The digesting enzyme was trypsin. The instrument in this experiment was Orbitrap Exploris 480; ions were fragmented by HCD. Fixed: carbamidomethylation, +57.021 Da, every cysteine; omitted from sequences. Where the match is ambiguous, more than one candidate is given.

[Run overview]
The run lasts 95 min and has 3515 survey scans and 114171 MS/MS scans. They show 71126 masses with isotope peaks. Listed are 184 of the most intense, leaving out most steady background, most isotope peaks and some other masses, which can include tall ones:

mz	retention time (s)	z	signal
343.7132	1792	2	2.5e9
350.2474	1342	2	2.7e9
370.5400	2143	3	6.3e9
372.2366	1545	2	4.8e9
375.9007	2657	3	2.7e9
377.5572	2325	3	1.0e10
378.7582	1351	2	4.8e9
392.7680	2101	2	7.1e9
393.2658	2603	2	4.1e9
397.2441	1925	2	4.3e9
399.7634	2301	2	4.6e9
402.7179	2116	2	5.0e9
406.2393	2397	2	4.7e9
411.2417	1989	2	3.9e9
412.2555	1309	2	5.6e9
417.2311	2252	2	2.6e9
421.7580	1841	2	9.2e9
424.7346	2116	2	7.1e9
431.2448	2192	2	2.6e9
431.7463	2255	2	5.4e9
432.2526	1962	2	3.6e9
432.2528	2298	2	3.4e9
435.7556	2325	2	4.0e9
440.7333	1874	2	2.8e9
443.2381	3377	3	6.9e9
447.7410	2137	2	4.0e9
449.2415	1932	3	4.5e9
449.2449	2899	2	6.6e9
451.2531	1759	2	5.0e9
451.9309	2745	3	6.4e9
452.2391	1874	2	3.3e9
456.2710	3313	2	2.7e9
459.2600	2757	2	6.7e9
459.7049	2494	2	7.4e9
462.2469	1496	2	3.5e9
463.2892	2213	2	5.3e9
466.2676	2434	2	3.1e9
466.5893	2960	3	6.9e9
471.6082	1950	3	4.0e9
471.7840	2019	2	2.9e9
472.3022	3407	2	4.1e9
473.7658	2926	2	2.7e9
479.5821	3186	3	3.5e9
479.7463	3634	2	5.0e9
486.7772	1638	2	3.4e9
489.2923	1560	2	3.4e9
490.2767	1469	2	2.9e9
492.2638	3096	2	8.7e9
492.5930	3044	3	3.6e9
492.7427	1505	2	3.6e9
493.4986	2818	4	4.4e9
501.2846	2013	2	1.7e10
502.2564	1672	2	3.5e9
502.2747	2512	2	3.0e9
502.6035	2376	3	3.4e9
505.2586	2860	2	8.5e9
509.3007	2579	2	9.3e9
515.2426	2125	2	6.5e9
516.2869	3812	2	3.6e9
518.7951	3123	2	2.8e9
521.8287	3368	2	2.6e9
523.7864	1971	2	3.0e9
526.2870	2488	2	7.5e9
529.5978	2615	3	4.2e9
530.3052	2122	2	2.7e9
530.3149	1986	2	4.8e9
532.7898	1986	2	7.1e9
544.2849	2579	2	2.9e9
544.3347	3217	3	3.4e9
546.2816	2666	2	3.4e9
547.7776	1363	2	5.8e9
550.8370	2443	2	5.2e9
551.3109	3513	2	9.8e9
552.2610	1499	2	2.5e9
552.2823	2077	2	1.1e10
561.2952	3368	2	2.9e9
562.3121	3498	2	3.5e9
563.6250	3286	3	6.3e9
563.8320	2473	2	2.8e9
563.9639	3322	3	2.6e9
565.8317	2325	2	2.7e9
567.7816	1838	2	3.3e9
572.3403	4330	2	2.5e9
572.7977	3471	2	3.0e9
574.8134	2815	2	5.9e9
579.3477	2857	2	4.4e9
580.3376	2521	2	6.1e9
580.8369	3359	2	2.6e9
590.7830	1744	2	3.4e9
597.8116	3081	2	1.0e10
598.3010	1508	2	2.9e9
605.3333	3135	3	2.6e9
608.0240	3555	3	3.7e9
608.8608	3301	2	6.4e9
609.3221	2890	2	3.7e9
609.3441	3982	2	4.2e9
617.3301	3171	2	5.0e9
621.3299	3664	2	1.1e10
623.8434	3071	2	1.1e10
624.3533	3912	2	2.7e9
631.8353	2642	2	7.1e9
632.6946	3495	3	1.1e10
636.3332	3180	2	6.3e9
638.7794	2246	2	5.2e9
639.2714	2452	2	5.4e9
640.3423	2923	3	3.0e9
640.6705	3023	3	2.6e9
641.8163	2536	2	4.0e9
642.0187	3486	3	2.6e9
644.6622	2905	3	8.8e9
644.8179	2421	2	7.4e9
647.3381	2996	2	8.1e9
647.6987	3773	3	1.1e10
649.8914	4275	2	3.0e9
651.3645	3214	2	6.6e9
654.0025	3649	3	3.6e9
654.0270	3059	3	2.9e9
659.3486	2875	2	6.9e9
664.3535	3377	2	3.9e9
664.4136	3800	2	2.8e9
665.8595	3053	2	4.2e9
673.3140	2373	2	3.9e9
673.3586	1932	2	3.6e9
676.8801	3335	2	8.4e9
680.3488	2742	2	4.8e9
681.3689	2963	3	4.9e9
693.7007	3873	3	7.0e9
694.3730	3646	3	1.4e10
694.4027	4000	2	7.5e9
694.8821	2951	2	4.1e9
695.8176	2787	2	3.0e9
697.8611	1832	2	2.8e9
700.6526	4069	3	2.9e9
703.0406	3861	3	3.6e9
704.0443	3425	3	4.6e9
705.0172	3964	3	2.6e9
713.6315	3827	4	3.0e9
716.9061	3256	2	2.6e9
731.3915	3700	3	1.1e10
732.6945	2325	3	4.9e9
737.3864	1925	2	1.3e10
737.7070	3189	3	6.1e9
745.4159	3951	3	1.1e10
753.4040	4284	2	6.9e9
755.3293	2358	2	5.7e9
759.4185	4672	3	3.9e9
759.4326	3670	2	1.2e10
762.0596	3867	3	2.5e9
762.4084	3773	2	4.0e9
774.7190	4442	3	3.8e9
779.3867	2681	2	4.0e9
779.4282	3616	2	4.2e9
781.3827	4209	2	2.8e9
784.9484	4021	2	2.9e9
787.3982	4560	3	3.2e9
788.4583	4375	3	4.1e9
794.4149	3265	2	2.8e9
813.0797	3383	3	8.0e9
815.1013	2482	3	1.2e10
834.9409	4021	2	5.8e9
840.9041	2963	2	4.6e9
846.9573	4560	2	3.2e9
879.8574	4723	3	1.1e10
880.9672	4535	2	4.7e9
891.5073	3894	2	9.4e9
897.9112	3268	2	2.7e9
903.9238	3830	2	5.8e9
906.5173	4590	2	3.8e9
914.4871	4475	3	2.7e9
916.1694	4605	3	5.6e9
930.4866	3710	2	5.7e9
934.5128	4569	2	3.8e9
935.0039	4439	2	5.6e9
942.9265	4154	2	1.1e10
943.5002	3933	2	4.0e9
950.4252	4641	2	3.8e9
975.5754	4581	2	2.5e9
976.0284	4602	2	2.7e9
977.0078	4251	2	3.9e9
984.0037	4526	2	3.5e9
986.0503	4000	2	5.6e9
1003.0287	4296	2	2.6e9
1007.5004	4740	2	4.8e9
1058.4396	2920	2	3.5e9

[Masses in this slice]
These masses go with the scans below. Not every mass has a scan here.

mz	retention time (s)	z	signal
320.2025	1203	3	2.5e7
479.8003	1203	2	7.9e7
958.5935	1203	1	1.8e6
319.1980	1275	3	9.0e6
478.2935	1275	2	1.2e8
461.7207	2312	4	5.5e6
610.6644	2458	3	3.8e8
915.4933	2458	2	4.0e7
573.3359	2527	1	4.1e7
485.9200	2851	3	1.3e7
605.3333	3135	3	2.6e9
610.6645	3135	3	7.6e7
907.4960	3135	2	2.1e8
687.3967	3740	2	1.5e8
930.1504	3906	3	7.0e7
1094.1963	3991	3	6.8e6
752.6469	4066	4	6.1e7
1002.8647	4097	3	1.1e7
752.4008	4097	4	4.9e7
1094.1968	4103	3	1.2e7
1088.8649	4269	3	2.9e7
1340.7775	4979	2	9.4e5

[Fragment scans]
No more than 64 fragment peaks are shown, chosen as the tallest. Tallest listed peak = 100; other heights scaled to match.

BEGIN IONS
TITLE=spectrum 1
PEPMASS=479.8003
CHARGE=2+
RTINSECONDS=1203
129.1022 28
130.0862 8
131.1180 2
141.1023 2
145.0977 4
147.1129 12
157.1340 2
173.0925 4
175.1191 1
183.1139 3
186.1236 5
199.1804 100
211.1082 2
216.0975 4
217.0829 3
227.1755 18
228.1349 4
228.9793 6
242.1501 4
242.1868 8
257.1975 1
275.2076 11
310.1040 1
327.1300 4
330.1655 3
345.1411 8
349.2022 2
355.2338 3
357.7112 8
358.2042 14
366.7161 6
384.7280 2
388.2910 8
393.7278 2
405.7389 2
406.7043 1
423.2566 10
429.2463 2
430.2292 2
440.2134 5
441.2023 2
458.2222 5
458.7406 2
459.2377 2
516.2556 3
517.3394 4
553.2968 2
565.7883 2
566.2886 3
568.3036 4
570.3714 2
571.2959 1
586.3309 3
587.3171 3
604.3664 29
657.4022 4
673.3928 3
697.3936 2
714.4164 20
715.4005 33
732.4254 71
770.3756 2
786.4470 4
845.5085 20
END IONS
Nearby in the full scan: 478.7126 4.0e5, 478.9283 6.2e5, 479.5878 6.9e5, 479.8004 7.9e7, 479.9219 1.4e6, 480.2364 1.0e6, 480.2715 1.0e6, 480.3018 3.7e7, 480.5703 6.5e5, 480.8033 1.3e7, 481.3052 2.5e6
Best hit: LIQSELKK
Match probability: 99%
Fragment assignments:
129.1022  y1-18
130.0862  y1-17
147.1129  y1
199.1804  a2
216.0975  int QS
217.0829  int SE
227.1755  b2
242.1501  int IQ
242.1868  int LK
257.1975  y2-18
275.2076  y2
327.1300  int QSE-18
330.1655  int SEL
345.1411  int QSE
355.2338  b3
357.7112  y6-18^2+
358.2042  y6-17^2+
366.7161  y6^2+
388.2910  y3
423.2566  y7^2+
458.2222  int IQSE
517.3394  y4
553.2968  b5-18
604.3664  y5
714.4164  y6-18
715.4005  y6-17
732.4254  y6
845.5085  y7

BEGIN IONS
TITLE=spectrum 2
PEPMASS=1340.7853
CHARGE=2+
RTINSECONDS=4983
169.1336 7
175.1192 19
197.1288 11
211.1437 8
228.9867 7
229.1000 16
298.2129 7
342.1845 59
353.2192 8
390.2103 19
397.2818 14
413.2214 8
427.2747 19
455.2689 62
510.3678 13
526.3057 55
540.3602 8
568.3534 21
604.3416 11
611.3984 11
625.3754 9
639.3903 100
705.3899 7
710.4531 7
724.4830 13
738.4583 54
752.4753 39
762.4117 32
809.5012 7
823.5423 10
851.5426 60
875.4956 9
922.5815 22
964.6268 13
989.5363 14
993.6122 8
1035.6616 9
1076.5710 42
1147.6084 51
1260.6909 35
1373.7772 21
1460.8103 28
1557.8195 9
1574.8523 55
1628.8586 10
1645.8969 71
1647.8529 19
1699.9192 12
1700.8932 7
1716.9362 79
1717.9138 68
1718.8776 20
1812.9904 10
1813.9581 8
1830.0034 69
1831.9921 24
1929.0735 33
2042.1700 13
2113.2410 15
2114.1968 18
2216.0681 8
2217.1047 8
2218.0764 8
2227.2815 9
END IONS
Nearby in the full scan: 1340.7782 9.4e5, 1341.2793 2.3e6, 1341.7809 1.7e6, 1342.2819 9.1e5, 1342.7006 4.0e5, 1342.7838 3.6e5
Best hit: IPMIIALVLAANSLLASNIGTTLGSAR
Match probability: 90%
Fragment assignments:
175.1192  y1
211.1437  b2
229.1000  int PM
298.2129  int IIA
342.1845  b3
390.2103  y4
397.2818  int IALV
427.2747  a4
455.2689  b4
526.3057  int PMIIA
540.3602  a5
568.3534  b5
604.3416  y6
611.3984  a6
639.3903  b6
705.3899  y7
724.4830  a7
752.4753  b7
762.4117  y8
851.5426  b8
875.4956  y9
964.6268  b9
989.5363  y10
1035.6616  b10
1076.5710  y11
1147.6084  y12
1260.6909  y13
1373.7772  y14
1460.8103  y15
1557.8195  y16-17
1574.8523  y16
1628.8586  y17-17
1645.8969  y17
1716.9362  y18
1812.9904  y19-17
1830.0034  y19
1929.0735  y20
2042.1700  y21

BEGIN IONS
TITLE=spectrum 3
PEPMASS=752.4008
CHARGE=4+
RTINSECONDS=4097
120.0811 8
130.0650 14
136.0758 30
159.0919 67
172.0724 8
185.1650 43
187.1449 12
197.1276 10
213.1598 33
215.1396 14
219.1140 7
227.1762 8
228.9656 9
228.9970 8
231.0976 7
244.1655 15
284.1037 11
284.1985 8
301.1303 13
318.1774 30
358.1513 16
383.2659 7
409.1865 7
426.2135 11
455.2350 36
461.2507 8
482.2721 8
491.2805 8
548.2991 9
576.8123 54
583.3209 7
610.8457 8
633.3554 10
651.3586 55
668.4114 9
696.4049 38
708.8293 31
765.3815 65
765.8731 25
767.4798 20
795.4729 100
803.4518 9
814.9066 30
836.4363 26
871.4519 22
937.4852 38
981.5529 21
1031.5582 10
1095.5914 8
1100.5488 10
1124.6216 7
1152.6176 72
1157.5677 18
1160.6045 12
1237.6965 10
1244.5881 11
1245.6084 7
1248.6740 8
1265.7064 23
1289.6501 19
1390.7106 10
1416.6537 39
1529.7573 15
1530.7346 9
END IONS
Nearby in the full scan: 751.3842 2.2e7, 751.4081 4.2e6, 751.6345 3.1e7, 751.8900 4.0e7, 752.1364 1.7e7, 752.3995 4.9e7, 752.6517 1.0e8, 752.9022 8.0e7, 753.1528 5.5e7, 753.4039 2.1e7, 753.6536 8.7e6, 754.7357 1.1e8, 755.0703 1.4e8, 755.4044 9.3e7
Best hit: RPLDTLVWNGIIVIGDSGYTANPVHGGGK
Match probability: 99%
Fragment assignments:
136.0758  imm(Y)
159.0919  imm(W)
172.0724  int NG
185.1650  int LV-28
187.1449  int TL-28
197.1276  int PV
213.1598  int LV
215.1396  int TL
227.1762  int II
284.1985  int GII
301.1303  int WN
318.1774  y4
358.1513  int WNG
383.2659  int GIIV
455.2350  y5
482.2721  b4
491.2805  b8^2+
548.2991  b9^2+
576.8123  b10^2+
583.3209  b5
633.3554  b11^2+
651.3586  y7
668.4114  a6
696.4049  b6
708.8293  y15^2+
767.4798  a7
795.4729  b7
814.9066  y17^2+
836.4363  y9
871.4519  y18^2+
937.4852  y10
981.5529  b8
1095.5914  b9
1100.5488  y11
1124.6216  a10
1152.6176  b10
1157.5677  y12
1248.6740  b11-17
1265.7064  b11
1416.6537  y15

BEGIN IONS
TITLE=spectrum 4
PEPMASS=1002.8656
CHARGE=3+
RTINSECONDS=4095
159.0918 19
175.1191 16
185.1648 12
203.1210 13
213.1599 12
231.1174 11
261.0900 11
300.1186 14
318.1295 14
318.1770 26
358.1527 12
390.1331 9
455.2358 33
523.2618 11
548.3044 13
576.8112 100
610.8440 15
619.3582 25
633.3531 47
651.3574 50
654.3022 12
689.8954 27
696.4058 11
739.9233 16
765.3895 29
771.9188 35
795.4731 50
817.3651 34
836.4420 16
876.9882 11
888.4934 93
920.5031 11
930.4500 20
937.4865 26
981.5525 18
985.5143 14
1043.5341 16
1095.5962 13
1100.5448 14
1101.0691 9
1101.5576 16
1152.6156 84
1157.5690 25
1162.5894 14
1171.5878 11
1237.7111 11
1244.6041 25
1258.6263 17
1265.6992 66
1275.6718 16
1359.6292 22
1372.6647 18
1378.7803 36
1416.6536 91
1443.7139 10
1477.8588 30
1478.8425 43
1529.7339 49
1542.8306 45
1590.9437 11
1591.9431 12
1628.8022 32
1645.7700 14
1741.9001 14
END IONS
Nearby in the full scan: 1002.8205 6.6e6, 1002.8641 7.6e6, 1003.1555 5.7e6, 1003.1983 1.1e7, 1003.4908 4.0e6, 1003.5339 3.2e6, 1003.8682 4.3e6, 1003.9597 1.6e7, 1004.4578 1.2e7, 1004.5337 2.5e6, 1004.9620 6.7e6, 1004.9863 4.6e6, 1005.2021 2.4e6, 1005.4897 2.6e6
The same neutral mass as scan 3, in a different charge state and at about the same time. Shared peaks include that scan's y4, y5, y7, y9, y10, y11, y12 and y15.
Best hit: RPLDTLVWNGIIVIGDSGYTANPVHGGGK
Match probability: 99%
Fragment assignments:
159.0918  imm(W)
175.1191  b3-18^2+
185.1648  int LV-28
213.1599  int LV
318.1770  y4
358.1527  int WNG
455.2358  y5
548.3044  b9^2+
576.8112  b10^2+
633.3531  b11^2+
651.3574  y7
689.8954  b12^2+
696.4058  b6
795.4731  b7
836.4420  y9
937.4865  y10
981.5525  b8
1095.5962  b9
1100.5448  y11
1101.5576  y11 13C
1152.6156  b10
1157.5690  y12
1237.7111  a11
1244.6041  y13
1265.6992  b11
1359.6292  y14
1378.7803  b12
1416.6536  y15
1477.8588  b13
1529.7339  y16
1590.9437  b14
1591.9431  b14 13C
1628.8022  y17
1741.9001  y18

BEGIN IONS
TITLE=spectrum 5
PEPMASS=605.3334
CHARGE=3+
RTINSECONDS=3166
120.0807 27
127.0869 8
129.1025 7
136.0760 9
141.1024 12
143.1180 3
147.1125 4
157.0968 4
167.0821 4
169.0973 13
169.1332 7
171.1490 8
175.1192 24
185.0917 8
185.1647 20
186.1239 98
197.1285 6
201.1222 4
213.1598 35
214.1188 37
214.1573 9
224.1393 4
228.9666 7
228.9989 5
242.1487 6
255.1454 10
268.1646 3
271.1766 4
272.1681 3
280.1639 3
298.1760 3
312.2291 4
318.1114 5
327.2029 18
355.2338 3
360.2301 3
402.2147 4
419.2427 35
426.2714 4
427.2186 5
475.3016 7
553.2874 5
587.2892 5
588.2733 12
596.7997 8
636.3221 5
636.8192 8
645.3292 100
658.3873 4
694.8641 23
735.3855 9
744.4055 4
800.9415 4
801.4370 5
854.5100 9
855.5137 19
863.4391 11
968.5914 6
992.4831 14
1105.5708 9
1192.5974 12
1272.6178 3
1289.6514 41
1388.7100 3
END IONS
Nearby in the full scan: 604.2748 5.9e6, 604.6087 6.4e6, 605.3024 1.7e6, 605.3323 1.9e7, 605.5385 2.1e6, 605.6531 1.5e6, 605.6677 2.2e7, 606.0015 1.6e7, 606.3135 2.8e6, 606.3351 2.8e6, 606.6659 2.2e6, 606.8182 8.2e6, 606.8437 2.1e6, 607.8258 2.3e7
Best hit: NVLVVPSLEQMESAK(+14.02)R
Match probability: 85%
Close rivals: other (prob. 15%)
Fragment assignments:
157.0968  int PS-28
167.0821  int PS-18
169.1332  int VP-28
175.1192  y1
185.0917  int PS
185.1647  int VL-28
186.1239  a2
197.1285  int VP
201.1222  int SL
213.1598  int VL
214.1188  b2
214.1573  int AK(+14.02)
280.1639  int PSL-18
298.1760  int PSL
312.2291  int VLV
327.2029  b3
426.2714  b4
427.2186  int PSLE
475.3016  y4
553.2874  y9^2+
596.7997  y10^2+
636.3221  y11-18^2+
636.8192  y11-17^2+
645.3292  y11^2+
694.8641  y12^2+
735.3855  y6
744.4055  y13^2+
800.9415  y14^2+
801.4370  y14^2+ 13C
863.4391  y7
992.4831  y8
1105.5708  y9
1192.5974  y10
1272.6178  y11-17
1289.6514  y11
1388.7100  y12

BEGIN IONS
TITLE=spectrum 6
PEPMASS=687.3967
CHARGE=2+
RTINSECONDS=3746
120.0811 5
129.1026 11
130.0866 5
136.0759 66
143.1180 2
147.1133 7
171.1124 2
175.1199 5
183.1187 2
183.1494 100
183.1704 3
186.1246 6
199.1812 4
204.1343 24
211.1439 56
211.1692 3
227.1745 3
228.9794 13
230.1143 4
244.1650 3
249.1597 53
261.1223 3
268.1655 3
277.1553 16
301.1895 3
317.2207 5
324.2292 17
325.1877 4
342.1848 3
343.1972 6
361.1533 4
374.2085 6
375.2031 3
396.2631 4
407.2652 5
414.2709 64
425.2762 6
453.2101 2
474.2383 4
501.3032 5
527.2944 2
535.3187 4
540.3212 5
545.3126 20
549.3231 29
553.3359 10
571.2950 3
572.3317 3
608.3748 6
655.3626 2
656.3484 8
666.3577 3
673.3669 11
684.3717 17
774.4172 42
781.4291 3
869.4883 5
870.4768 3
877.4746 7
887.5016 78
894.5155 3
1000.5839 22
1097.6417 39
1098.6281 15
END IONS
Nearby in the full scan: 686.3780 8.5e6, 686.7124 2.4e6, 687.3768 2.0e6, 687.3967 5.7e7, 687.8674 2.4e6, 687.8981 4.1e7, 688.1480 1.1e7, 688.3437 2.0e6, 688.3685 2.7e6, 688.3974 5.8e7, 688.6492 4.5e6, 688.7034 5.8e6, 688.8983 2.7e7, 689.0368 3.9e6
Best hit: IYPILTQMPIGK
Match probability: 99%
Fragment assignments:
129.1026  y1-18
130.0866  y1-17
136.0759  imm(Y)
143.1180  int IG-28
147.1133  y1
171.1124  int IG
183.1494  int PI-28
186.1246  y2-18
199.1812  int IL-28
204.1343  y2
211.1439  int PI
227.1745  int IL
230.1143  int TQ
249.1597  a2
261.1223  int YP
268.1655  int PIG
277.1553  b2
317.2207  y3
324.2292  int PIL
325.1877  int LTQ-18
342.1848  int MPI
343.1972  int LTQ
361.1533  int TQM
374.2085  b3
396.2631  y4-18
414.2709  y4
425.2762  int PILT
474.2383  int LTQM
540.3212  y10-18^2+
545.3126  y5
549.3231  y10^2+
553.3359  int PILTQ
656.3484  y6-17
673.3669  y6
684.3717  int PILTQM
774.4172  y7
869.4883  y8-18
870.4768  y8-17
887.5016  y8
1000.5839  y9
1097.6417  y10

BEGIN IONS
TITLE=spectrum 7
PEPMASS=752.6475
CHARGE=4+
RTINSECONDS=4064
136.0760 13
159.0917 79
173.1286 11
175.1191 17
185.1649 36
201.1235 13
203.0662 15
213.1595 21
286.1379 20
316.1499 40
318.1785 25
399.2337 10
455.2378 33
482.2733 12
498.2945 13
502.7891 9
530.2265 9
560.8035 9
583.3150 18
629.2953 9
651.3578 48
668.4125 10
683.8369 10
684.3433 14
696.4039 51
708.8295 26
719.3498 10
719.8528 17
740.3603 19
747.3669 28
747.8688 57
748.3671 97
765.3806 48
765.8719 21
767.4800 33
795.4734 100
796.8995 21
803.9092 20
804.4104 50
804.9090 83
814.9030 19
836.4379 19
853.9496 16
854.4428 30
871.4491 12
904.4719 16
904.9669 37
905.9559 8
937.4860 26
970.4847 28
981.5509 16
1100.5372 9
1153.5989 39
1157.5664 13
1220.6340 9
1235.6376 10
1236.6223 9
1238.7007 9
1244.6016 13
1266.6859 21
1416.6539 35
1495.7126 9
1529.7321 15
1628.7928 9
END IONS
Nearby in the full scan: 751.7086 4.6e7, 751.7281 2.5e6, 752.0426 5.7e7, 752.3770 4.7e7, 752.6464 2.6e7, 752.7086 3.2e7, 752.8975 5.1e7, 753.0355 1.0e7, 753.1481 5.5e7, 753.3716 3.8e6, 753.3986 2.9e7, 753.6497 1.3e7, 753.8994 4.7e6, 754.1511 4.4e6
Relative to scan 4, the neutral mass is about 0.99 Da heavier. The peaks in common include scan 4's y9, y10, y11, y12, y13, y15, y16 and y17. Shifted by that mass: scan 4's b10 to 1153.5989, b11 to 1266.6859.
Best hit: RPLDTLVWN(+0.98)GIIVIGDSGYTANPVHGGGK
Match probability: 98%
Fragment assignments:
136.0760  imm(Y)
159.0917  imm(W)
175.1191  b3-18^2+
185.1649  int LV-28
203.0662  int DS
213.1595  int LV
286.1379  int N(+0.98)GI
318.1785  y4
455.2378  y5
482.2733  b4
583.3150  b5
651.3578  y7
668.4125  a6
696.4039  b6
708.8295  y15^2+
748.3671  y8-17
765.3806  y16^2+
767.4800  a7
795.4734  b7
814.9030  y17^2+
836.4379  y9
871.4491  y18^2+
937.4860  y10
981.5509  b8
1100.5372  y11
1153.5989  b10
1157.5664  y12
1244.6016  y13
1266.6859  b11
1416.6539  y15
1529.7321  y16
1628.7928  y17

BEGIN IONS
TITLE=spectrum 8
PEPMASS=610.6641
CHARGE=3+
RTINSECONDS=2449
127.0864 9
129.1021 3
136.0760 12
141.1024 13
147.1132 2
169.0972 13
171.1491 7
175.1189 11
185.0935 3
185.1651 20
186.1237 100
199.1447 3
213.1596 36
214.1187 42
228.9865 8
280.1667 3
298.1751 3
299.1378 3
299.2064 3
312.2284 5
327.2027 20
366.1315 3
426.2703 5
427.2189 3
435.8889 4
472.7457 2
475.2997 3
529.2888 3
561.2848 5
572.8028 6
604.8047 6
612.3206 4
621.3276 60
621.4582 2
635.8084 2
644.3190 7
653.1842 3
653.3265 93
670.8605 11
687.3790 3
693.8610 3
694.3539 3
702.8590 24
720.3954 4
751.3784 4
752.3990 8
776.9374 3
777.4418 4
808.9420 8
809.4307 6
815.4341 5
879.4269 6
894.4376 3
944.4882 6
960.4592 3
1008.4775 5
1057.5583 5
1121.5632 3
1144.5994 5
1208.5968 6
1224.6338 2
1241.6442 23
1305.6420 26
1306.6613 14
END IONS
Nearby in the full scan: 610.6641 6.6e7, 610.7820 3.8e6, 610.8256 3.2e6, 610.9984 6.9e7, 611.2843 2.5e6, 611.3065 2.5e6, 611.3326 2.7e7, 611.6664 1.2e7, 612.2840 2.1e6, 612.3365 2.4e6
Compared with scan 5, the neutral mass is about 15.99 Da heavier. Recurring here: scan 5's b2, b3, b4, y1 and y4. Moved by the same mass, divided by the ion's charge: scan 5's y6 to 751.3784, y7 to 879.4269, y8 to 1008.4775, y9 to 1121.5632, y9^2+ to 561.2848.
Best hit: NVLVVPSLEQM(+15.99)ESAK(+14.02)R
Match probability: 85%
Close rivals: other (prob. 15%)
Fragment assignments:
171.1491  int VV-28
175.1189  y1
185.0935  int PS
185.1651  int VL-28
186.1237  a2
199.1447  int VV
213.1596  int VL
214.1187  b2
280.1667  int PSL-18
298.1751  int PSL
299.2064  a3
312.2284  int VLV
327.2027  b3
426.2703  b4
427.2189  int PSLE
475.2997  y4
529.2888  y9-64^2+
561.2848  y9^2+
572.8028  y10-64^2+
604.8047  y10^2+
621.3276  y11-64^2+
644.3190  y11-18^2+
653.3265  y11^2+
670.8605  y12-64^2+
687.3790  y6-64
693.8610  y12-18^2+
694.3539  y12-17^2+
702.8590  y12^2+
720.3954  y13-64^2+
751.3784  y6
752.3990  y13^2+
776.9374  y14-64^2+
777.4418  y14-64^2+ 13C
808.9420  y14^2+
815.4341  y7-64
879.4269  y7
1008.4775  y8
1057.5583  y9-64
1121.5632  y9
1144.5994  y10-64
1208.5968  y10
1241.6442  y11-64
1305.6420  y11

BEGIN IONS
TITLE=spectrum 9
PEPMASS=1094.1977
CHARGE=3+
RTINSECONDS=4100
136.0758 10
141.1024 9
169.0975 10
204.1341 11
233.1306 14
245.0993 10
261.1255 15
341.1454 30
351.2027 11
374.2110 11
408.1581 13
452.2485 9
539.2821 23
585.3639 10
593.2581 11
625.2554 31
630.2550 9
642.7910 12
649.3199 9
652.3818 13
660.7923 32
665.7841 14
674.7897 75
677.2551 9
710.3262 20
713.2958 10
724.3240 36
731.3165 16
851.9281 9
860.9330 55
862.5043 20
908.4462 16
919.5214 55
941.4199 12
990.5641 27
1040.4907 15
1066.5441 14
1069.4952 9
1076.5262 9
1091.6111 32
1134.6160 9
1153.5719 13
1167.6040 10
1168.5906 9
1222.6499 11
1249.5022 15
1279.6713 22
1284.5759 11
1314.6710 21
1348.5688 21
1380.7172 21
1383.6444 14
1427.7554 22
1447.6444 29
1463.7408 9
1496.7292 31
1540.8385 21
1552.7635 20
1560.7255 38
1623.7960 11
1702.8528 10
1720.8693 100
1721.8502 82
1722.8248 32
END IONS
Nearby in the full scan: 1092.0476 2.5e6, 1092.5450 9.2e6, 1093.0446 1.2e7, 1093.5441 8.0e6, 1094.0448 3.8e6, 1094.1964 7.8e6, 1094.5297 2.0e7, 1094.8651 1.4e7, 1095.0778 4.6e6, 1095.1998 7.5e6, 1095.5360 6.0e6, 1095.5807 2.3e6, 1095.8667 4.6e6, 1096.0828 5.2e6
Best hit: YPM(+15.99)PGDKADEEVVIPAGDTGMTAGPILSTFGK
Match probability: 99%
Fragment assignments:
136.0758  imm(Y)
141.1024  int PA-28
169.0975  int PA
204.1341  y2
233.1306  a2
261.1255  b2
341.1454  int PAGD
351.2027  y3
408.1581  b3
452.2485  y4
539.2821  y5
625.2554  b11^2+
665.7841  b12-18^2+
674.7897  b12^2+
677.2551  b6
724.3240  b13^2+
851.9281  y18-18^2+
860.9330  y18^2+
862.5043  y8
919.5214  y9
990.5641  y10
1091.6111  y11
1222.6499  y12
1249.5022  b11
1279.6713  y13
1284.5759  b12-64
1348.5688  b12
1380.7172  y14
1383.6444  b13-64
1447.6444  b13
1496.7292  b14-64
1552.7635  y16
1560.7255  b14
1623.7960  y17
1702.8528  y18-18
1720.8693  y18

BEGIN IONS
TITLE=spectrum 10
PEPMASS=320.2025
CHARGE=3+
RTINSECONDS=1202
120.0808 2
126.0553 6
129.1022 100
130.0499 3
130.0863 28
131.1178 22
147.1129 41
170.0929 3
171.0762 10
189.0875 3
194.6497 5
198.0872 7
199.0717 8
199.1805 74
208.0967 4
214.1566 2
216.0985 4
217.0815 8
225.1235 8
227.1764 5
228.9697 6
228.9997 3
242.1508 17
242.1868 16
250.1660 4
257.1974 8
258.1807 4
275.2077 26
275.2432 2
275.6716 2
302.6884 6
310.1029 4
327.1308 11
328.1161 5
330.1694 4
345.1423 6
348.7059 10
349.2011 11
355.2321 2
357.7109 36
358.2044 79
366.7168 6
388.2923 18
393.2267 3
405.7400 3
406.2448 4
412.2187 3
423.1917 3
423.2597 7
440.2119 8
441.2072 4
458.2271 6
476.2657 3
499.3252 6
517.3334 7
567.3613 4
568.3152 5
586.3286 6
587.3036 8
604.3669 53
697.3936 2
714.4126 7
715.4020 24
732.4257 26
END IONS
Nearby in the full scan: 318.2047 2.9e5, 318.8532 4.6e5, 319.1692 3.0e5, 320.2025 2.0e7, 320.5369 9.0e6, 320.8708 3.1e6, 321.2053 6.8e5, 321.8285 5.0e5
The same neutral mass as scan 1, in a different charge state and at about the same time. Recurring here: scan 1's y1, y2, y3, y4, y5, y6, y6^2+ and y7^2+.
Best hit: LIQSELKK
Match probability: 99%
Fragment assignments:
129.1022  y1-18
130.0863  y1-17
147.1129  y1
189.0875  int SE-28
194.6497  y3^2+
198.0872  int QS-18
199.0717  int SE-18
199.1805  a2
214.1566  int IQ-28
216.0985  int QS
217.0815  int SE
227.1764  b2
242.1508  int IQ
242.1868  int LK
250.1660  y4-18^2+
257.1974  y2-18
258.1807  y2-17
275.2077  y2
302.6884  y5^2+
327.1308  int QSE-18
345.1423  int QSE
355.2321  b3
357.7109  y6-18^2+
358.2044  y6-17^2+
366.7168  y6^2+
388.2923  y3
423.2597  y7^2+
458.2271  int IQSE
499.3252  y4-18
517.3334  y4
604.3669  y5
714.4126  y6-18
715.4020  y6-17
732.4257  y6

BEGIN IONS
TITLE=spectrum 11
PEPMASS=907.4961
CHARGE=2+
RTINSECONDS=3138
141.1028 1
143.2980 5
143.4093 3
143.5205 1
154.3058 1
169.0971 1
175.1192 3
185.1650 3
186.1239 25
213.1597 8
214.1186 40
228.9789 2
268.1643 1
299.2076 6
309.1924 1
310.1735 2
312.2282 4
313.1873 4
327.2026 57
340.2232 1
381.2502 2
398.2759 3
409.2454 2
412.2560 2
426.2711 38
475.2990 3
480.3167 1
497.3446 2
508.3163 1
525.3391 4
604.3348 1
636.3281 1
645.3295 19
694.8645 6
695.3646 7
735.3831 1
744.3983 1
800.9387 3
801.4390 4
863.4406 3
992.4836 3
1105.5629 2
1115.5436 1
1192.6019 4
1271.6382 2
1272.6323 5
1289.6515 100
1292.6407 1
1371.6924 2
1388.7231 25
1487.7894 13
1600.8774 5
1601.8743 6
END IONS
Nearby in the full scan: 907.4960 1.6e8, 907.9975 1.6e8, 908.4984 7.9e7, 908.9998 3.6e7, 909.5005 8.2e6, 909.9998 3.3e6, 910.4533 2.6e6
The same neutral mass as scan 5, at another charge and at about the same time. The peaks in common include that scan's y9, y10, y11, y11^2+, y12, y12^2+, y13^2+ and y14^2+.
Best hit: NVLVVPSLEQMESAK(+14.02)R
Match probability: 85%
Close rivals: other (prob. 15%)
Fragment assignments:
175.1192  y1
185.1650  int VL-28
186.1239  a2
213.1597  int VL
214.1186  b2
299.2076  a3
309.1924  b3-18
310.1735  b3-17
312.2282  int VLV
327.2026  b3
398.2759  a4
409.2454  b4-17
426.2711  b4
475.2990  y4
497.3446  a5
508.3163  b5-17
525.3391  b5
636.3281  y11-18^2+
645.3295  y11^2+
694.8645  y12^2+
695.3646  y12^2+ 13C
735.3831  y6
744.3983  y13^2+
800.9387  y14^2+
801.4390  y14^2+ 13C
863.4406  y7
992.4836  y8
1105.5629  y9
1192.6019  y10
1271.6382  y11-18
1272.6323  y11-17
1289.6515  y11
1371.6924  y12-17
1388.7231  y12
1487.7894  y13
1600.8774  y14
1601.8743  y14 13C

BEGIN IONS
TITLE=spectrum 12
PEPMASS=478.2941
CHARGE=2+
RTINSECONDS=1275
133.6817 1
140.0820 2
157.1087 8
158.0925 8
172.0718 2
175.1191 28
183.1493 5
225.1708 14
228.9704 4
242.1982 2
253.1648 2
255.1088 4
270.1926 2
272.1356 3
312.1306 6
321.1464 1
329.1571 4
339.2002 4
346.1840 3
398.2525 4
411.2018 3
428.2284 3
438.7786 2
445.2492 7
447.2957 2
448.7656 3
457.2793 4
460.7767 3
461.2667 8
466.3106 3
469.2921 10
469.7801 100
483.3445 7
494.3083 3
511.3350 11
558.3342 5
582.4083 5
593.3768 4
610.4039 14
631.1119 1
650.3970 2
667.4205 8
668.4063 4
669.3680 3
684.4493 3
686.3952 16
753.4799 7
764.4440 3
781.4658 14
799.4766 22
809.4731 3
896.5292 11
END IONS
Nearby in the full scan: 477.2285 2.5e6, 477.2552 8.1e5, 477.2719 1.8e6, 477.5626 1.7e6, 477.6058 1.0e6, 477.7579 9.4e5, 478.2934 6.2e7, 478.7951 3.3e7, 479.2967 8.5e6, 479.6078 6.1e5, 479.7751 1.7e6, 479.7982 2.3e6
Best hit: RIQIVGNR
Match probability: 99%
Fragment assignments:
157.1087  y1-18
158.0925  y1-17
172.0718  int GN
175.1191  y1
242.1982  a2
253.1648  b2-17
270.1926  b2
272.1356  y2-17
329.1571  y3-17
346.1840  y3
398.2525  b3
428.2284  y4-17
445.2492  y4
469.2921  parent-18^2+
469.7801  parent-17^2+
494.3083  b4-17
511.3350  b4
558.3342  y5
582.4083  a5
593.3768  b5-17
610.4039  b5
650.3970  b6-17
667.4205  b6
669.3680  y6-17
686.3952  y6
764.4440  b7-17
781.4658  b7
799.4766  y7

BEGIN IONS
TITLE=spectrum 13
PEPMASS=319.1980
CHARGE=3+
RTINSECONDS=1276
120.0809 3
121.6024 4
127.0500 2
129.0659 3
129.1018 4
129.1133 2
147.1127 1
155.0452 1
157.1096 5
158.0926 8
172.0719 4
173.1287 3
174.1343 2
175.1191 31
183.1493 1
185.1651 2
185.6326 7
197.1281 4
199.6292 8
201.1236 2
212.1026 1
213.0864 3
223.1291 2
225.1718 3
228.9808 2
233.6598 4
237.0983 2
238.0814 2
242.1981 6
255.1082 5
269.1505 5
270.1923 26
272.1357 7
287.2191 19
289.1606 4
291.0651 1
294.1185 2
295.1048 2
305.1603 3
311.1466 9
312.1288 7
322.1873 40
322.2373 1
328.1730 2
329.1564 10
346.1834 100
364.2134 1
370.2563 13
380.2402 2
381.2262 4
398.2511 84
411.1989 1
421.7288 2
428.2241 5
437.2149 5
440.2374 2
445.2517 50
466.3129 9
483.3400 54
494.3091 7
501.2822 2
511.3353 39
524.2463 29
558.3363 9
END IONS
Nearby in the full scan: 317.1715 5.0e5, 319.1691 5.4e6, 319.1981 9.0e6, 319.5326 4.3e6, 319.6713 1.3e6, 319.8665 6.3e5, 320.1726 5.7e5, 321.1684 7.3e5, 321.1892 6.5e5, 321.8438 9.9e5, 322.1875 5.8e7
The same neutral mass as scan 12, at another charge and at about the same time. Recurring here: that scan's b2, b3, b4, y1, y3, y4 and y5.
Best hit: RIQIVGNR
Match probability: 99%
Fragment assignments:
129.1133  a1
157.1096  y1-18
158.0926  y1-17
172.0719  int GN
175.1191  y1
199.6292  b3^2+
223.1291  y4^2+
242.1981  a2
270.1923  b2
272.1357  y2-17
289.1606  y2
328.1730  y3-18
329.1564  y3-17
346.1834  y3
370.2563  a3
380.2402  b3-18
381.2262  b3-17
398.2511  b3
428.2241  y4-17
445.2517  y4
483.3400  a4
494.3091  b4-17
511.3353  b4
558.3363  y5

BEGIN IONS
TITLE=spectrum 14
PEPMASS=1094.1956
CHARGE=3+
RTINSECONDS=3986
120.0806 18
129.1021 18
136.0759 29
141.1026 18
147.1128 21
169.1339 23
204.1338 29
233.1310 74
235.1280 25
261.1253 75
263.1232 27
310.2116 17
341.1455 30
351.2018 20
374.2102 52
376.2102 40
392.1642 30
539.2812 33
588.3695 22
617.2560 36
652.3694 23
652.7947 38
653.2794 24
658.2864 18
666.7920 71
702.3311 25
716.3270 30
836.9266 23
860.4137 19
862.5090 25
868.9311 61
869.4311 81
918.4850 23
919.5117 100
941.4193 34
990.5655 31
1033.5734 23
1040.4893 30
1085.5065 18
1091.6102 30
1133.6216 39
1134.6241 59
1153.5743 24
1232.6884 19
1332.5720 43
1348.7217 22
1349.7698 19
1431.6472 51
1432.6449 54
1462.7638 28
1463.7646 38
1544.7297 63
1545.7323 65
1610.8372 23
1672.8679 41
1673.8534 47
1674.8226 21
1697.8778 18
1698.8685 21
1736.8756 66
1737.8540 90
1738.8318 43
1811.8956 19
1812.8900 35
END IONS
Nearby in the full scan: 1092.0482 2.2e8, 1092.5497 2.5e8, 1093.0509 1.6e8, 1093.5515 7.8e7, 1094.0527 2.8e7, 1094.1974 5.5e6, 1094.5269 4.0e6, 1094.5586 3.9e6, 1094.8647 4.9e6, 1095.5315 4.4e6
Same precursor as scan 9, but 2 min earlier. A modification may sit on another residue here, which would move the fragments between the two sites. Shared peaks include that scan's b2, y2, y3, y5, y8, y9, y10 and y11.
Best hit: YPMPGDKADEEVVIPAGDTGM(+15.99)TAGPILSTFGK
Match probability: 99%
Fragment assignments:
120.0806  imm(F)
129.1021  y1-18
136.0759  imm(Y)
147.1128  y1
204.1338  y2
233.1310  a2
261.1253  b2
310.2116  int VIP
341.1455  int PAGD
351.2018  y3
392.1642  b3
539.2812  y5
617.2560  b11^2+
652.3694  y6
658.2864  b12-17^2+
666.7920  b12^2+
716.3270  b13^2+
836.9266  y18-64^2+
860.4137  b8
862.5090  y8
868.9311  y18^2+
869.4311  y18^2+ 13C
919.5117  y9
990.5655  y10
1091.6102  y11
1153.5743  y23^2+
1332.5720  b12
1431.6472  b13
1432.6449  b13 13C
1544.7297  b14
1545.7323  b14 13C
1736.8756  y18

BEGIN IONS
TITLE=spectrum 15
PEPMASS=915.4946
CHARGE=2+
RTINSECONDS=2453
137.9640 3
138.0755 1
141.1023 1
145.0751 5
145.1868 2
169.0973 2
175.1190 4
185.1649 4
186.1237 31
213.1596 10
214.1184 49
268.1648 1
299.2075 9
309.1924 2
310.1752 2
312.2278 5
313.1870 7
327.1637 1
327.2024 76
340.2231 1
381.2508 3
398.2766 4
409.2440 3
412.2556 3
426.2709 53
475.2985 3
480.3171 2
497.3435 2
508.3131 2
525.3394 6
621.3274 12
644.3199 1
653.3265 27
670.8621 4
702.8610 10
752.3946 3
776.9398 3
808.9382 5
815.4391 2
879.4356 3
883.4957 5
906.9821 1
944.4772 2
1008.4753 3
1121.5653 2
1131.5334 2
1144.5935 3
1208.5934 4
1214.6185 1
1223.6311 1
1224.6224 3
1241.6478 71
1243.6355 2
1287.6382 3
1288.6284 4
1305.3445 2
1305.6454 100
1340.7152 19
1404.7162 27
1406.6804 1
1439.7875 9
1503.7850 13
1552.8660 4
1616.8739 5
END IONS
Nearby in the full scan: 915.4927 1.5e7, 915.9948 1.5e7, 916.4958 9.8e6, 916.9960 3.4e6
The same neutral mass as scan 8, at another charge and at about the same time. The peaks in common include scan 8's y8, y9, y10, y11, y11^2+, y12^2+, y13^2+ and y14^2+.
Best hit: NVLVVPSLEQM(+15.99)ESAK(+14.02)R
Match probability: 85%
Close rivals: other (prob. 15%)
Fragment assignments:
175.1190  y1
185.1649  int VL-28
186.1237  a2
213.1596  int VL
214.1184  b2
299.2075  a3
309.1924  b3-18
310.1752  b3-17
312.2278  int VLV
327.2024  b3
398.2766  a4
409.2440  b4-17
426.2709  b4
475.2985  y4
497.3435  a5
508.3131  b5-17
525.3394  b5
621.3274  y11-64^2+
644.3199  y11-18^2+
653.3265  y11^2+
670.8621  y12-64^2+
702.8610  y12^2+
752.3946  y13^2+
776.9398  y14-64^2+
808.9382  y14^2+
815.4391  y7-64
879.4356  y7
883.4957  parent-64^2+
906.9821  parent-17^2+
944.4772  y8-64
1008.4753  y8
1121.5653  y9
1144.5935  y10-64
1208.5934  y10
1241.6478  y11-64
1287.6382  y11-18
1288.6284  y11-17
1305.6454  y11
1340.7152  y12-64
1404.7162  y12
1439.7875  y13-64
1503.7850  y13
1552.8660  y14-64
1616.8739  y14

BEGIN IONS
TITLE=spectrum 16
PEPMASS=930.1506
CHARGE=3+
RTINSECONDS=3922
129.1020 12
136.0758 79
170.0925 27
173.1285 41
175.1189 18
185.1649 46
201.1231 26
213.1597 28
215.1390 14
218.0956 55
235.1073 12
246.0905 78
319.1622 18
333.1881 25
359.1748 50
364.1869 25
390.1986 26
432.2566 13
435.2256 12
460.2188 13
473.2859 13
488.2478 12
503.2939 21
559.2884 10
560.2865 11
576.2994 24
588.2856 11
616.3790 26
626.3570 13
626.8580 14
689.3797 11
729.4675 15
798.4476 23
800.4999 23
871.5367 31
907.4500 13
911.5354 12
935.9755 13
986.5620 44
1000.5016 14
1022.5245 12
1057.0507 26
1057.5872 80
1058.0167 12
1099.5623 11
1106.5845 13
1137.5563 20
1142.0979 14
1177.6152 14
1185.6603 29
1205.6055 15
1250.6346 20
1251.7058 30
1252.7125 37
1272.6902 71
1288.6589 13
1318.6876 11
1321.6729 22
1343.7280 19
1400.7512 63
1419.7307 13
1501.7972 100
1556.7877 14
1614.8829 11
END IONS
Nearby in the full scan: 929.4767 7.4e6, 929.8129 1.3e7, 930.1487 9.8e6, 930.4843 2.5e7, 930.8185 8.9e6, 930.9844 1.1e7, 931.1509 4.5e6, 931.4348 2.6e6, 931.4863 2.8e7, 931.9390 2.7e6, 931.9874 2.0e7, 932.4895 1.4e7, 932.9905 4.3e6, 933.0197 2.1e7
Best hit: SLYAAAVLEGTGVHTINSTDVISVAGDK
Match probability: 99%
Fragment assignments:
129.1020  y1-18
136.0758  imm(Y)
173.1285  a2
201.1231  b2
319.1622  y3
364.1869  b3
390.1986  y4
435.2256  b4
488.2478  b5-18
559.2884  b6-18
576.2994  y6
689.3797  y7
935.9755  y19^2+
1000.5016  y20^2+
1057.0507  y21^2+
1106.5845  y22^2+
1142.0979  y23^2+
1177.6152  y24^2+
1205.6055  y12
1318.6876  y13
1321.6729  b27^2+
1419.7307  y14
1556.7877  y15
Further peaks fit a co-eluting peptide: NMITGASQADAAILAVSAR (2+), giving y1 175.1189, b2 246.0905, y3 333.1881, b3 359.1748, y4 432.2566, y5 503.2939, b6 588.2856, y6 616.3790, y7 729.4675, y8 800.4999, y9 871.5367, y10 986.5620, y12 1185.6603, y13 1272.6902, y14 1343.7280, y15 1400.7512, y16 1501.7972, y17 1614.8829

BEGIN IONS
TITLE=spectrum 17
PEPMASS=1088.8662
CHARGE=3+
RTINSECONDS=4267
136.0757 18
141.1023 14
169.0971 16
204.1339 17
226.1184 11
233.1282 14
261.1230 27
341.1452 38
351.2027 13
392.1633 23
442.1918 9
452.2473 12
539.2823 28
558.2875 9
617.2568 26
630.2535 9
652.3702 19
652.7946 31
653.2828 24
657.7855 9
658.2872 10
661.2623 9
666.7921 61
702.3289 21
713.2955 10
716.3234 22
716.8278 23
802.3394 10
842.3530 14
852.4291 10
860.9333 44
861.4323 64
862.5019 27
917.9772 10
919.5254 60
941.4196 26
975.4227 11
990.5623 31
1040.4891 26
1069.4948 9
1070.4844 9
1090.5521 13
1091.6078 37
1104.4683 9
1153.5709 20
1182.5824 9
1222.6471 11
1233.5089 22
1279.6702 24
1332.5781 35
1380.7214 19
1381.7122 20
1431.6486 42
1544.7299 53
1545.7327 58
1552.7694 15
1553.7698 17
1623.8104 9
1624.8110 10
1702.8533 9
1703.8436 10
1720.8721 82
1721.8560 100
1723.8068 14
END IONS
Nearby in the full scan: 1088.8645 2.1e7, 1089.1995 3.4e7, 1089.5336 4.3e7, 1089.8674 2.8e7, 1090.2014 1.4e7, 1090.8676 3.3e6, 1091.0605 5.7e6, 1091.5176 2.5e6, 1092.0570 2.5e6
Relative to scan 14, this peptide measures about 15.99 Da lighter. Recurring here: that scan's y2, y3, y5, y6, y8, y9, y10 and y11. Moved by the same mass, divided by the ion's charge: that scan's y18 to 1720.8721, y18^2+ to 860.9333.
Best hit: YPMPGDKADEEVVIPAGDTGMTAGPILSTFGK
Match probability: 99%
Fragment assignments:
136.0757  imm(Y)
141.1023  int PA-28
169.0971  int PA
204.1339  y2
226.1184  int PAG
233.1282  a2
261.1230  b2
341.1452  int PAGD
351.2027  y3
392.1633  b3
442.1918  int PAGDT
452.2473  y4
539.2823  y5
617.2568  b11^2+
652.3702  y6
657.7855  b12-18^2+
658.2872  b12-18^2+ 13C
661.2623  b6
666.7921  b12^2+
716.3234  b13^2+
716.8278  b13^2+ 13C
860.9333  y18^2+
861.4323  y18^2+ 13C
862.5019  y8
919.5254  y9
975.4227  b9
990.5623  y10
1091.6078  y11
1104.4683  b10
1222.6471  y12
1233.5089  b11
1279.6702  y13
1332.5781  b12
1380.7214  y14
1431.6486  b13
1544.7299  b14
1545.7327  b14 13C
1552.7694  y16
1553.7698  y16 13C
1623.8104  y17
1624.8110  y17 13C
1702.8533  y18-18
1703.8436  y18-17
1720.8721  y18

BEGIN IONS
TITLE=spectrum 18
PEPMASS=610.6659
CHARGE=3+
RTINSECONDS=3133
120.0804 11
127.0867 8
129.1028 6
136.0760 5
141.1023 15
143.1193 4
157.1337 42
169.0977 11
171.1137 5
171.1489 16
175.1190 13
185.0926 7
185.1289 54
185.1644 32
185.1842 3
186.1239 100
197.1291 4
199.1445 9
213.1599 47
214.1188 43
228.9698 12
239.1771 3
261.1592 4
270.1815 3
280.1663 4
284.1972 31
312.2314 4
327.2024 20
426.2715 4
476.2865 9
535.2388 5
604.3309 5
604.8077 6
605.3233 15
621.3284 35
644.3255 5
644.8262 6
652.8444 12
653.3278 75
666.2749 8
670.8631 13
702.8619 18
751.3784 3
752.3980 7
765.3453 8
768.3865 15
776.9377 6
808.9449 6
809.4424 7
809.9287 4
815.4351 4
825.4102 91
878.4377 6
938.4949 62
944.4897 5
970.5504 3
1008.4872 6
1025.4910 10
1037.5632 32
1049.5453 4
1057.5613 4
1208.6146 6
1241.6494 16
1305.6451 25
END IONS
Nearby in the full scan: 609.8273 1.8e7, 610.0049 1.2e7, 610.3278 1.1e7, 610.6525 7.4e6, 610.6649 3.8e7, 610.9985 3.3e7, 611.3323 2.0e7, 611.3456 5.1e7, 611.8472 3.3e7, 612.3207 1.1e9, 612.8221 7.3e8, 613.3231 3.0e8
Same neutral mass as scan 15, in a different charge state, but 11 min later. The peaks in common include that scan's b4, y1, y8, y11, y11^2+, y12^2+, y13^2+ and y14^2+.
Best hit: NVLVVPSLEQM(+15.99)ESAK(+14.02)R
Match probability: 65%
Close rivals: NVLVVPSLEQM(+15.99)E(+14.02)SAKR (prob. 20%); other (prob. 15%)
Fragment assignments under the best match:
175.1190  y1
186.1239  a2
214.1188  b2
312.2314  int VLV
327.2024  b3
426.2715  b4
604.8077  y10^2+
621.3284  y11-64^2+
644.3255  y11-18^2+
644.8262  y11-18^2+ 13C
653.3278  y11^2+
670.8631  y12-64^2+
702.8619  y12^2+
751.3784  y6
752.3980  y13^2+
776.9377  y14-64^2+
808.9449  y14^2+
809.4424  y14^2+ 13C
815.4351  y7-64
1008.4872  y8
1057.5613  y9-64
1241.6494  y11-64
1305.6451  y11

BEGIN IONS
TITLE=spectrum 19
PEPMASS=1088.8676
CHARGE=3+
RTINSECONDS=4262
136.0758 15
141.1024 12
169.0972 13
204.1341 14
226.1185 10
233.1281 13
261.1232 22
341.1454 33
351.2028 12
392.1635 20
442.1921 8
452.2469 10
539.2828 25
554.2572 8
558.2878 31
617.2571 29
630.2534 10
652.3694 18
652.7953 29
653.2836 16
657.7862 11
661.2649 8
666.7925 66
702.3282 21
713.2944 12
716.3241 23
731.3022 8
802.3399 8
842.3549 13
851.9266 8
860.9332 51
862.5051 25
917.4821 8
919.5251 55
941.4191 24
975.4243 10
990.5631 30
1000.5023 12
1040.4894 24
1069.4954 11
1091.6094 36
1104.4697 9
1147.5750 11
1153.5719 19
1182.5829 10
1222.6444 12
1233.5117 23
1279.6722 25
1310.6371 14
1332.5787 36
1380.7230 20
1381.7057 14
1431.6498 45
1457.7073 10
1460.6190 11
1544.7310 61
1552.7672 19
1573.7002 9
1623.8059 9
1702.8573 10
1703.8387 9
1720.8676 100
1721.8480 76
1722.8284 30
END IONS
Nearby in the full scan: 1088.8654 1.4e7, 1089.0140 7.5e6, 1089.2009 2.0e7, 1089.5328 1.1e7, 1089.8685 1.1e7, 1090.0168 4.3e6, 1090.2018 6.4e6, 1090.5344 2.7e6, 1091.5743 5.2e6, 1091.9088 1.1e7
The same precursor as scan 17 and at about the same time. The peaks in common include that scan's y11, y12, y13, y14, y16, y17, y18 and y18^2+.
Best hit: YPMPGDKADEEVVIPAGDTGMTAGPILSTFGK
Match probability: 99%
Fragment assignments:
136.0758  imm(Y)
141.1024  int PA-28
169.0972  int PA
204.1341  y2
226.1185  int PAG
233.1281  a2
261.1232  b2
341.1454  int PAGD
351.2028  y3
392.1635  b3
442.1921  int PAGDT
452.2469  y4
539.2828  y5
617.2571  b11^2+
652.3694  y6
657.7862  b12-18^2+
661.2649  b6
666.7925  b12^2+
716.3241  b13^2+
851.9266  y18-18^2+
860.9332  y18^2+
862.5051  y8
917.4821  y19^2+
919.5251  y9
975.4243  b9
990.5631  y10
1091.6094  y11
1104.4697  b10
1222.6444  y12
1233.5117  b11
1279.6722  y13
1332.5787  b12
1380.7230  y14
1431.6498  b13
1457.7073  b29^2+
1544.7310  b14
1552.7672  y16
1623.8059  y17
1702.8573  y18-18
1703.8387  y18-17
1720.8676  y18

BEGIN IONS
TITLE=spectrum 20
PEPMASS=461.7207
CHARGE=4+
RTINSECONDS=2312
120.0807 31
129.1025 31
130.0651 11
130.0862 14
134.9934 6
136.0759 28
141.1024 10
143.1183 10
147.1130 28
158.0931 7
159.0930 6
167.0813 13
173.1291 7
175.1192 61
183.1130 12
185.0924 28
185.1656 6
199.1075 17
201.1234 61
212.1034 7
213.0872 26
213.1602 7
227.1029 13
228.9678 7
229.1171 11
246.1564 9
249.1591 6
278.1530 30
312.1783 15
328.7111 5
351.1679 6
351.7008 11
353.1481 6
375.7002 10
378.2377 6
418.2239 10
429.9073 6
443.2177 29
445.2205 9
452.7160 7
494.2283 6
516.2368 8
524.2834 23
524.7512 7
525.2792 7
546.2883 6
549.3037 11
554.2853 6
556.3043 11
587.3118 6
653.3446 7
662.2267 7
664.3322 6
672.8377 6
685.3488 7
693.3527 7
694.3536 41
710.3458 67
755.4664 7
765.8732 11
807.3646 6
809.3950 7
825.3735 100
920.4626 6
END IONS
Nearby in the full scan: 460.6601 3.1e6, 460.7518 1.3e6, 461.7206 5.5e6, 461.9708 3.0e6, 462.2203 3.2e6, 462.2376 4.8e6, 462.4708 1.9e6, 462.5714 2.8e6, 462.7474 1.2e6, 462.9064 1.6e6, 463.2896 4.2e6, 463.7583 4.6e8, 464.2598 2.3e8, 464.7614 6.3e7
Best hit: PESGEMRPFQELMHR
Match probability: 99%
Fragment assignments:
120.0807  imm(F)
158.0931  y1-17
175.1192  y1
199.1075  a2
227.1029  b2
229.1171  y5^3+
312.1783  y2
353.1481  b4-18
443.2177  y3
516.2368  b9^2+
556.3043  y4
664.3322  y10-17^2+
672.8377  y10^2+
685.3488  y5
765.8732  y12^2+
809.3950  y13^2+

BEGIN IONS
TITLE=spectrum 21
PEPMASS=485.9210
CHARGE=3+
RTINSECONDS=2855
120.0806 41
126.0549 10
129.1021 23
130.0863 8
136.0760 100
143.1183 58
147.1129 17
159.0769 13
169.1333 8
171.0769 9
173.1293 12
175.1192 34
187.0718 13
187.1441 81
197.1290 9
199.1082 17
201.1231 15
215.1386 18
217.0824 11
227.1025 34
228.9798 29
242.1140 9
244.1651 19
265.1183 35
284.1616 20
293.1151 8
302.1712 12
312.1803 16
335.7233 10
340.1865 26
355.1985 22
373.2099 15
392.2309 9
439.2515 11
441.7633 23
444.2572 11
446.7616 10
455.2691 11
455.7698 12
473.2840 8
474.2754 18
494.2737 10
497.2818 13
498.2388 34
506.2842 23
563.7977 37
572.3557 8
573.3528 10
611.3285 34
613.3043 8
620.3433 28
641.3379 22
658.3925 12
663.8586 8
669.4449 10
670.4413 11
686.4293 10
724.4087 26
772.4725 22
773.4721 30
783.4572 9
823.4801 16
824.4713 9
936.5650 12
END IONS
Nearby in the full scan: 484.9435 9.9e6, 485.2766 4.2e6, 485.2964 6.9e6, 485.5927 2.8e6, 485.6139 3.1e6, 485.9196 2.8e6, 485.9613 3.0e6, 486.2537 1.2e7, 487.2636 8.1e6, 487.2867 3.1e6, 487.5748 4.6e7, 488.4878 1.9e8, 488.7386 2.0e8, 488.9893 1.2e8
Best hit: ESLDEVK(+14.02)FTAFR
Match probability: 90%
Fragment assignments:
120.0806  imm(F)
175.1192  y1
217.0824  b2
302.1712  a3
392.2309  y6^2+
441.7633  y7^2+
494.2737  y4
497.2818  y8-18^2+
506.2842  y8^2+
563.7977  y9^2+
611.3285  y10-18^2+
620.3433  y10^2+
641.3379  y5
663.8586  y11^2+
783.4572  y6

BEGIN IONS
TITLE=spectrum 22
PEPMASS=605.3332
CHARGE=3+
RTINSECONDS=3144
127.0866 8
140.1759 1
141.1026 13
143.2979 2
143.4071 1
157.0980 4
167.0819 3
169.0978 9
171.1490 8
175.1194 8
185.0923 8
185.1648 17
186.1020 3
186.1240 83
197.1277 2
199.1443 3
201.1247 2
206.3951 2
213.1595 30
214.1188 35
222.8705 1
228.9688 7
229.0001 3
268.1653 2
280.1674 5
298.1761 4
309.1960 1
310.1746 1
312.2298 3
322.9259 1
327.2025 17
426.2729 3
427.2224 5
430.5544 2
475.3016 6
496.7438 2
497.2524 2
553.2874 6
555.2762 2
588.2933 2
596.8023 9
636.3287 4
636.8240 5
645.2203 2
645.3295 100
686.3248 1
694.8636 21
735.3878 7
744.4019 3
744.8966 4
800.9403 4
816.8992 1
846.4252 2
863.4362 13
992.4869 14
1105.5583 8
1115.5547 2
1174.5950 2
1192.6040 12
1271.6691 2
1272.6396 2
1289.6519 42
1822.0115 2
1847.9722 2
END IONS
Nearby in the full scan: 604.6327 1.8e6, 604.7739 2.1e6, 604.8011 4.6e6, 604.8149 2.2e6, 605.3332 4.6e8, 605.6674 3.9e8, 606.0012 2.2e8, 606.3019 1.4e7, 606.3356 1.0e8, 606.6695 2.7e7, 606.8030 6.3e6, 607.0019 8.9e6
The same neutral mass as scan 11, in a different charge state and at about the same time. The peaks in common include scan 11's y8, y9, y10, y11, y11^2+, y12^2+, y13^2+ and y14^2+.
Best hit: NVLVVPSLEQMESAK(+14.02)R
Match probability: 85%
Close rivals: other (prob. 15%)
Fragment assignments:
157.0980  int PS-28
167.0819  int PS-18
171.1490  int VV-28
175.1194  y1
185.0923  int PS
185.1648  int VL-28
186.1240  a2
197.1277  int VP
199.1443  int VV
201.1247  int SL
213.1595  int VL
214.1188  b2
280.1674  int PSL-18
298.1761  int PSL
309.1960  b3-18
310.1746  b3-17
312.2298  int VLV
327.2025  b3
426.2729  b4
427.2224  int PSLE
475.3016  y4
496.7438  y8^2+
553.2874  y9^2+
555.2762  int PSLEQ
588.2933  y10-17^2+
596.8023  y10^2+
636.3287  y11-18^2+
636.8240  y11-17^2+
645.3295  y11^2+
694.8636  y12^2+
735.3878  y6
744.4019  y13^2+
800.9403  y14^2+
846.4252  y7-17
863.4362  y7
992.4869  y8
1105.5583  y9
1174.5950  y10-18
1192.6040  y10
1272.6396  y11-17
1289.6519  y11

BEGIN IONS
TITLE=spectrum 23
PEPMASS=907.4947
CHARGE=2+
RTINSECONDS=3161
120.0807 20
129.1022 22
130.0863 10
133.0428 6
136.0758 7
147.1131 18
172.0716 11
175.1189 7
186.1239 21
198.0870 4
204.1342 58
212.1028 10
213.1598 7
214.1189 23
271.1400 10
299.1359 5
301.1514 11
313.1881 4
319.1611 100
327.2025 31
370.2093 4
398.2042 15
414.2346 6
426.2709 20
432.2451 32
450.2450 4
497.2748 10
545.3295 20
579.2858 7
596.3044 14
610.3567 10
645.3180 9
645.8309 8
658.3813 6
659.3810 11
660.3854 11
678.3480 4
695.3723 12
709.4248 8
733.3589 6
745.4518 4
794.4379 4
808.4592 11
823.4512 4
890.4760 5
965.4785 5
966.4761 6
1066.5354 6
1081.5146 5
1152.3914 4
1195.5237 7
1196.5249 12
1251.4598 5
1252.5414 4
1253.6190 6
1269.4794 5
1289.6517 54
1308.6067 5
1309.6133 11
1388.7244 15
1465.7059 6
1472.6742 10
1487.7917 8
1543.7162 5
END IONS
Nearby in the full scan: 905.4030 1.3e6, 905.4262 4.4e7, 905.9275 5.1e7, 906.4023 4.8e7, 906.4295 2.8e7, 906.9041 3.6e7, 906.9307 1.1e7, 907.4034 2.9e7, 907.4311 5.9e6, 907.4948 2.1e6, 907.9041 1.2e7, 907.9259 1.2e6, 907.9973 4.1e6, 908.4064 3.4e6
Best hit: NVLVVPSLEQMESAK(+14.02)R
Match probability: 25%
Close rivals: NVLVVPSLE(+14.02)QMESAKR (prob. 5%); NVLVVPSLEQME(+14.02)SAKR (prob. 5%); other (prob. 65%)
Fragment assignments under the best match:
175.1189  y1
186.1239  a2
214.1189  b2
327.2025  b3
426.2709  b4
709.4248  b7
1289.6517  y11
1388.7244  y12
1487.7917  y13

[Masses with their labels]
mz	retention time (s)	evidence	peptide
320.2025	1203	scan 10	LIQSELKK
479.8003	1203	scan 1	LIQSELKK
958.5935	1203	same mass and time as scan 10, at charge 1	LIQSELKK
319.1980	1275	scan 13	RIQIVGNR
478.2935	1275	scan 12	RIQIVGNR
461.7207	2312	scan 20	PESGEMRPFQELMHR
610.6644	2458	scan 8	NVLVVPSLEQM(+15.99)ESAK(+14.02)R
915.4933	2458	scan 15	NVLVVPSLEQM(+15.99)ESAK(+14.02)R
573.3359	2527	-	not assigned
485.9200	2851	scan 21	ESLDEVK(+14.02)FTAFR
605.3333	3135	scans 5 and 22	NVLVVPSLEQMESAK(+14.02)R
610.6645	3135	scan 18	NVLVVPSLEQM(+15.99)ESAK(+14.02)R (site uncertain)
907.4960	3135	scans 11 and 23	NVLVVPSLEQMESAK(+14.02)R
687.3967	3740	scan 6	IYPILTQMPIGK
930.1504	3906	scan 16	SLYAAAVLEGTGVHTINSTDVISVAGDK
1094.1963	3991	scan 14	YPMPGDKADEEVVIPAGDTGM(+15.99)TAGPILSTFGK
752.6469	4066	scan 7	RPLDTLVWN(+0.98)GIIVIGDSGYTANPVHGGGK
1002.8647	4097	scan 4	RPLDTLVWNGIIVIGDSGYTANPVHGGGK
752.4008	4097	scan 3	RPLDTLVWNGIIVIGDSGYTANPVHGGGK
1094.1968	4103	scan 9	YPM(+15.99)PGDKADEEVVIPAGDTGMTAGPILSTFGK
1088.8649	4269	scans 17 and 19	YPMPGDKADEEVVIPAGDTGMTAGPILSTFGK
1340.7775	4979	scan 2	IPMIIALVLAANSLLASNIGTTLGSAR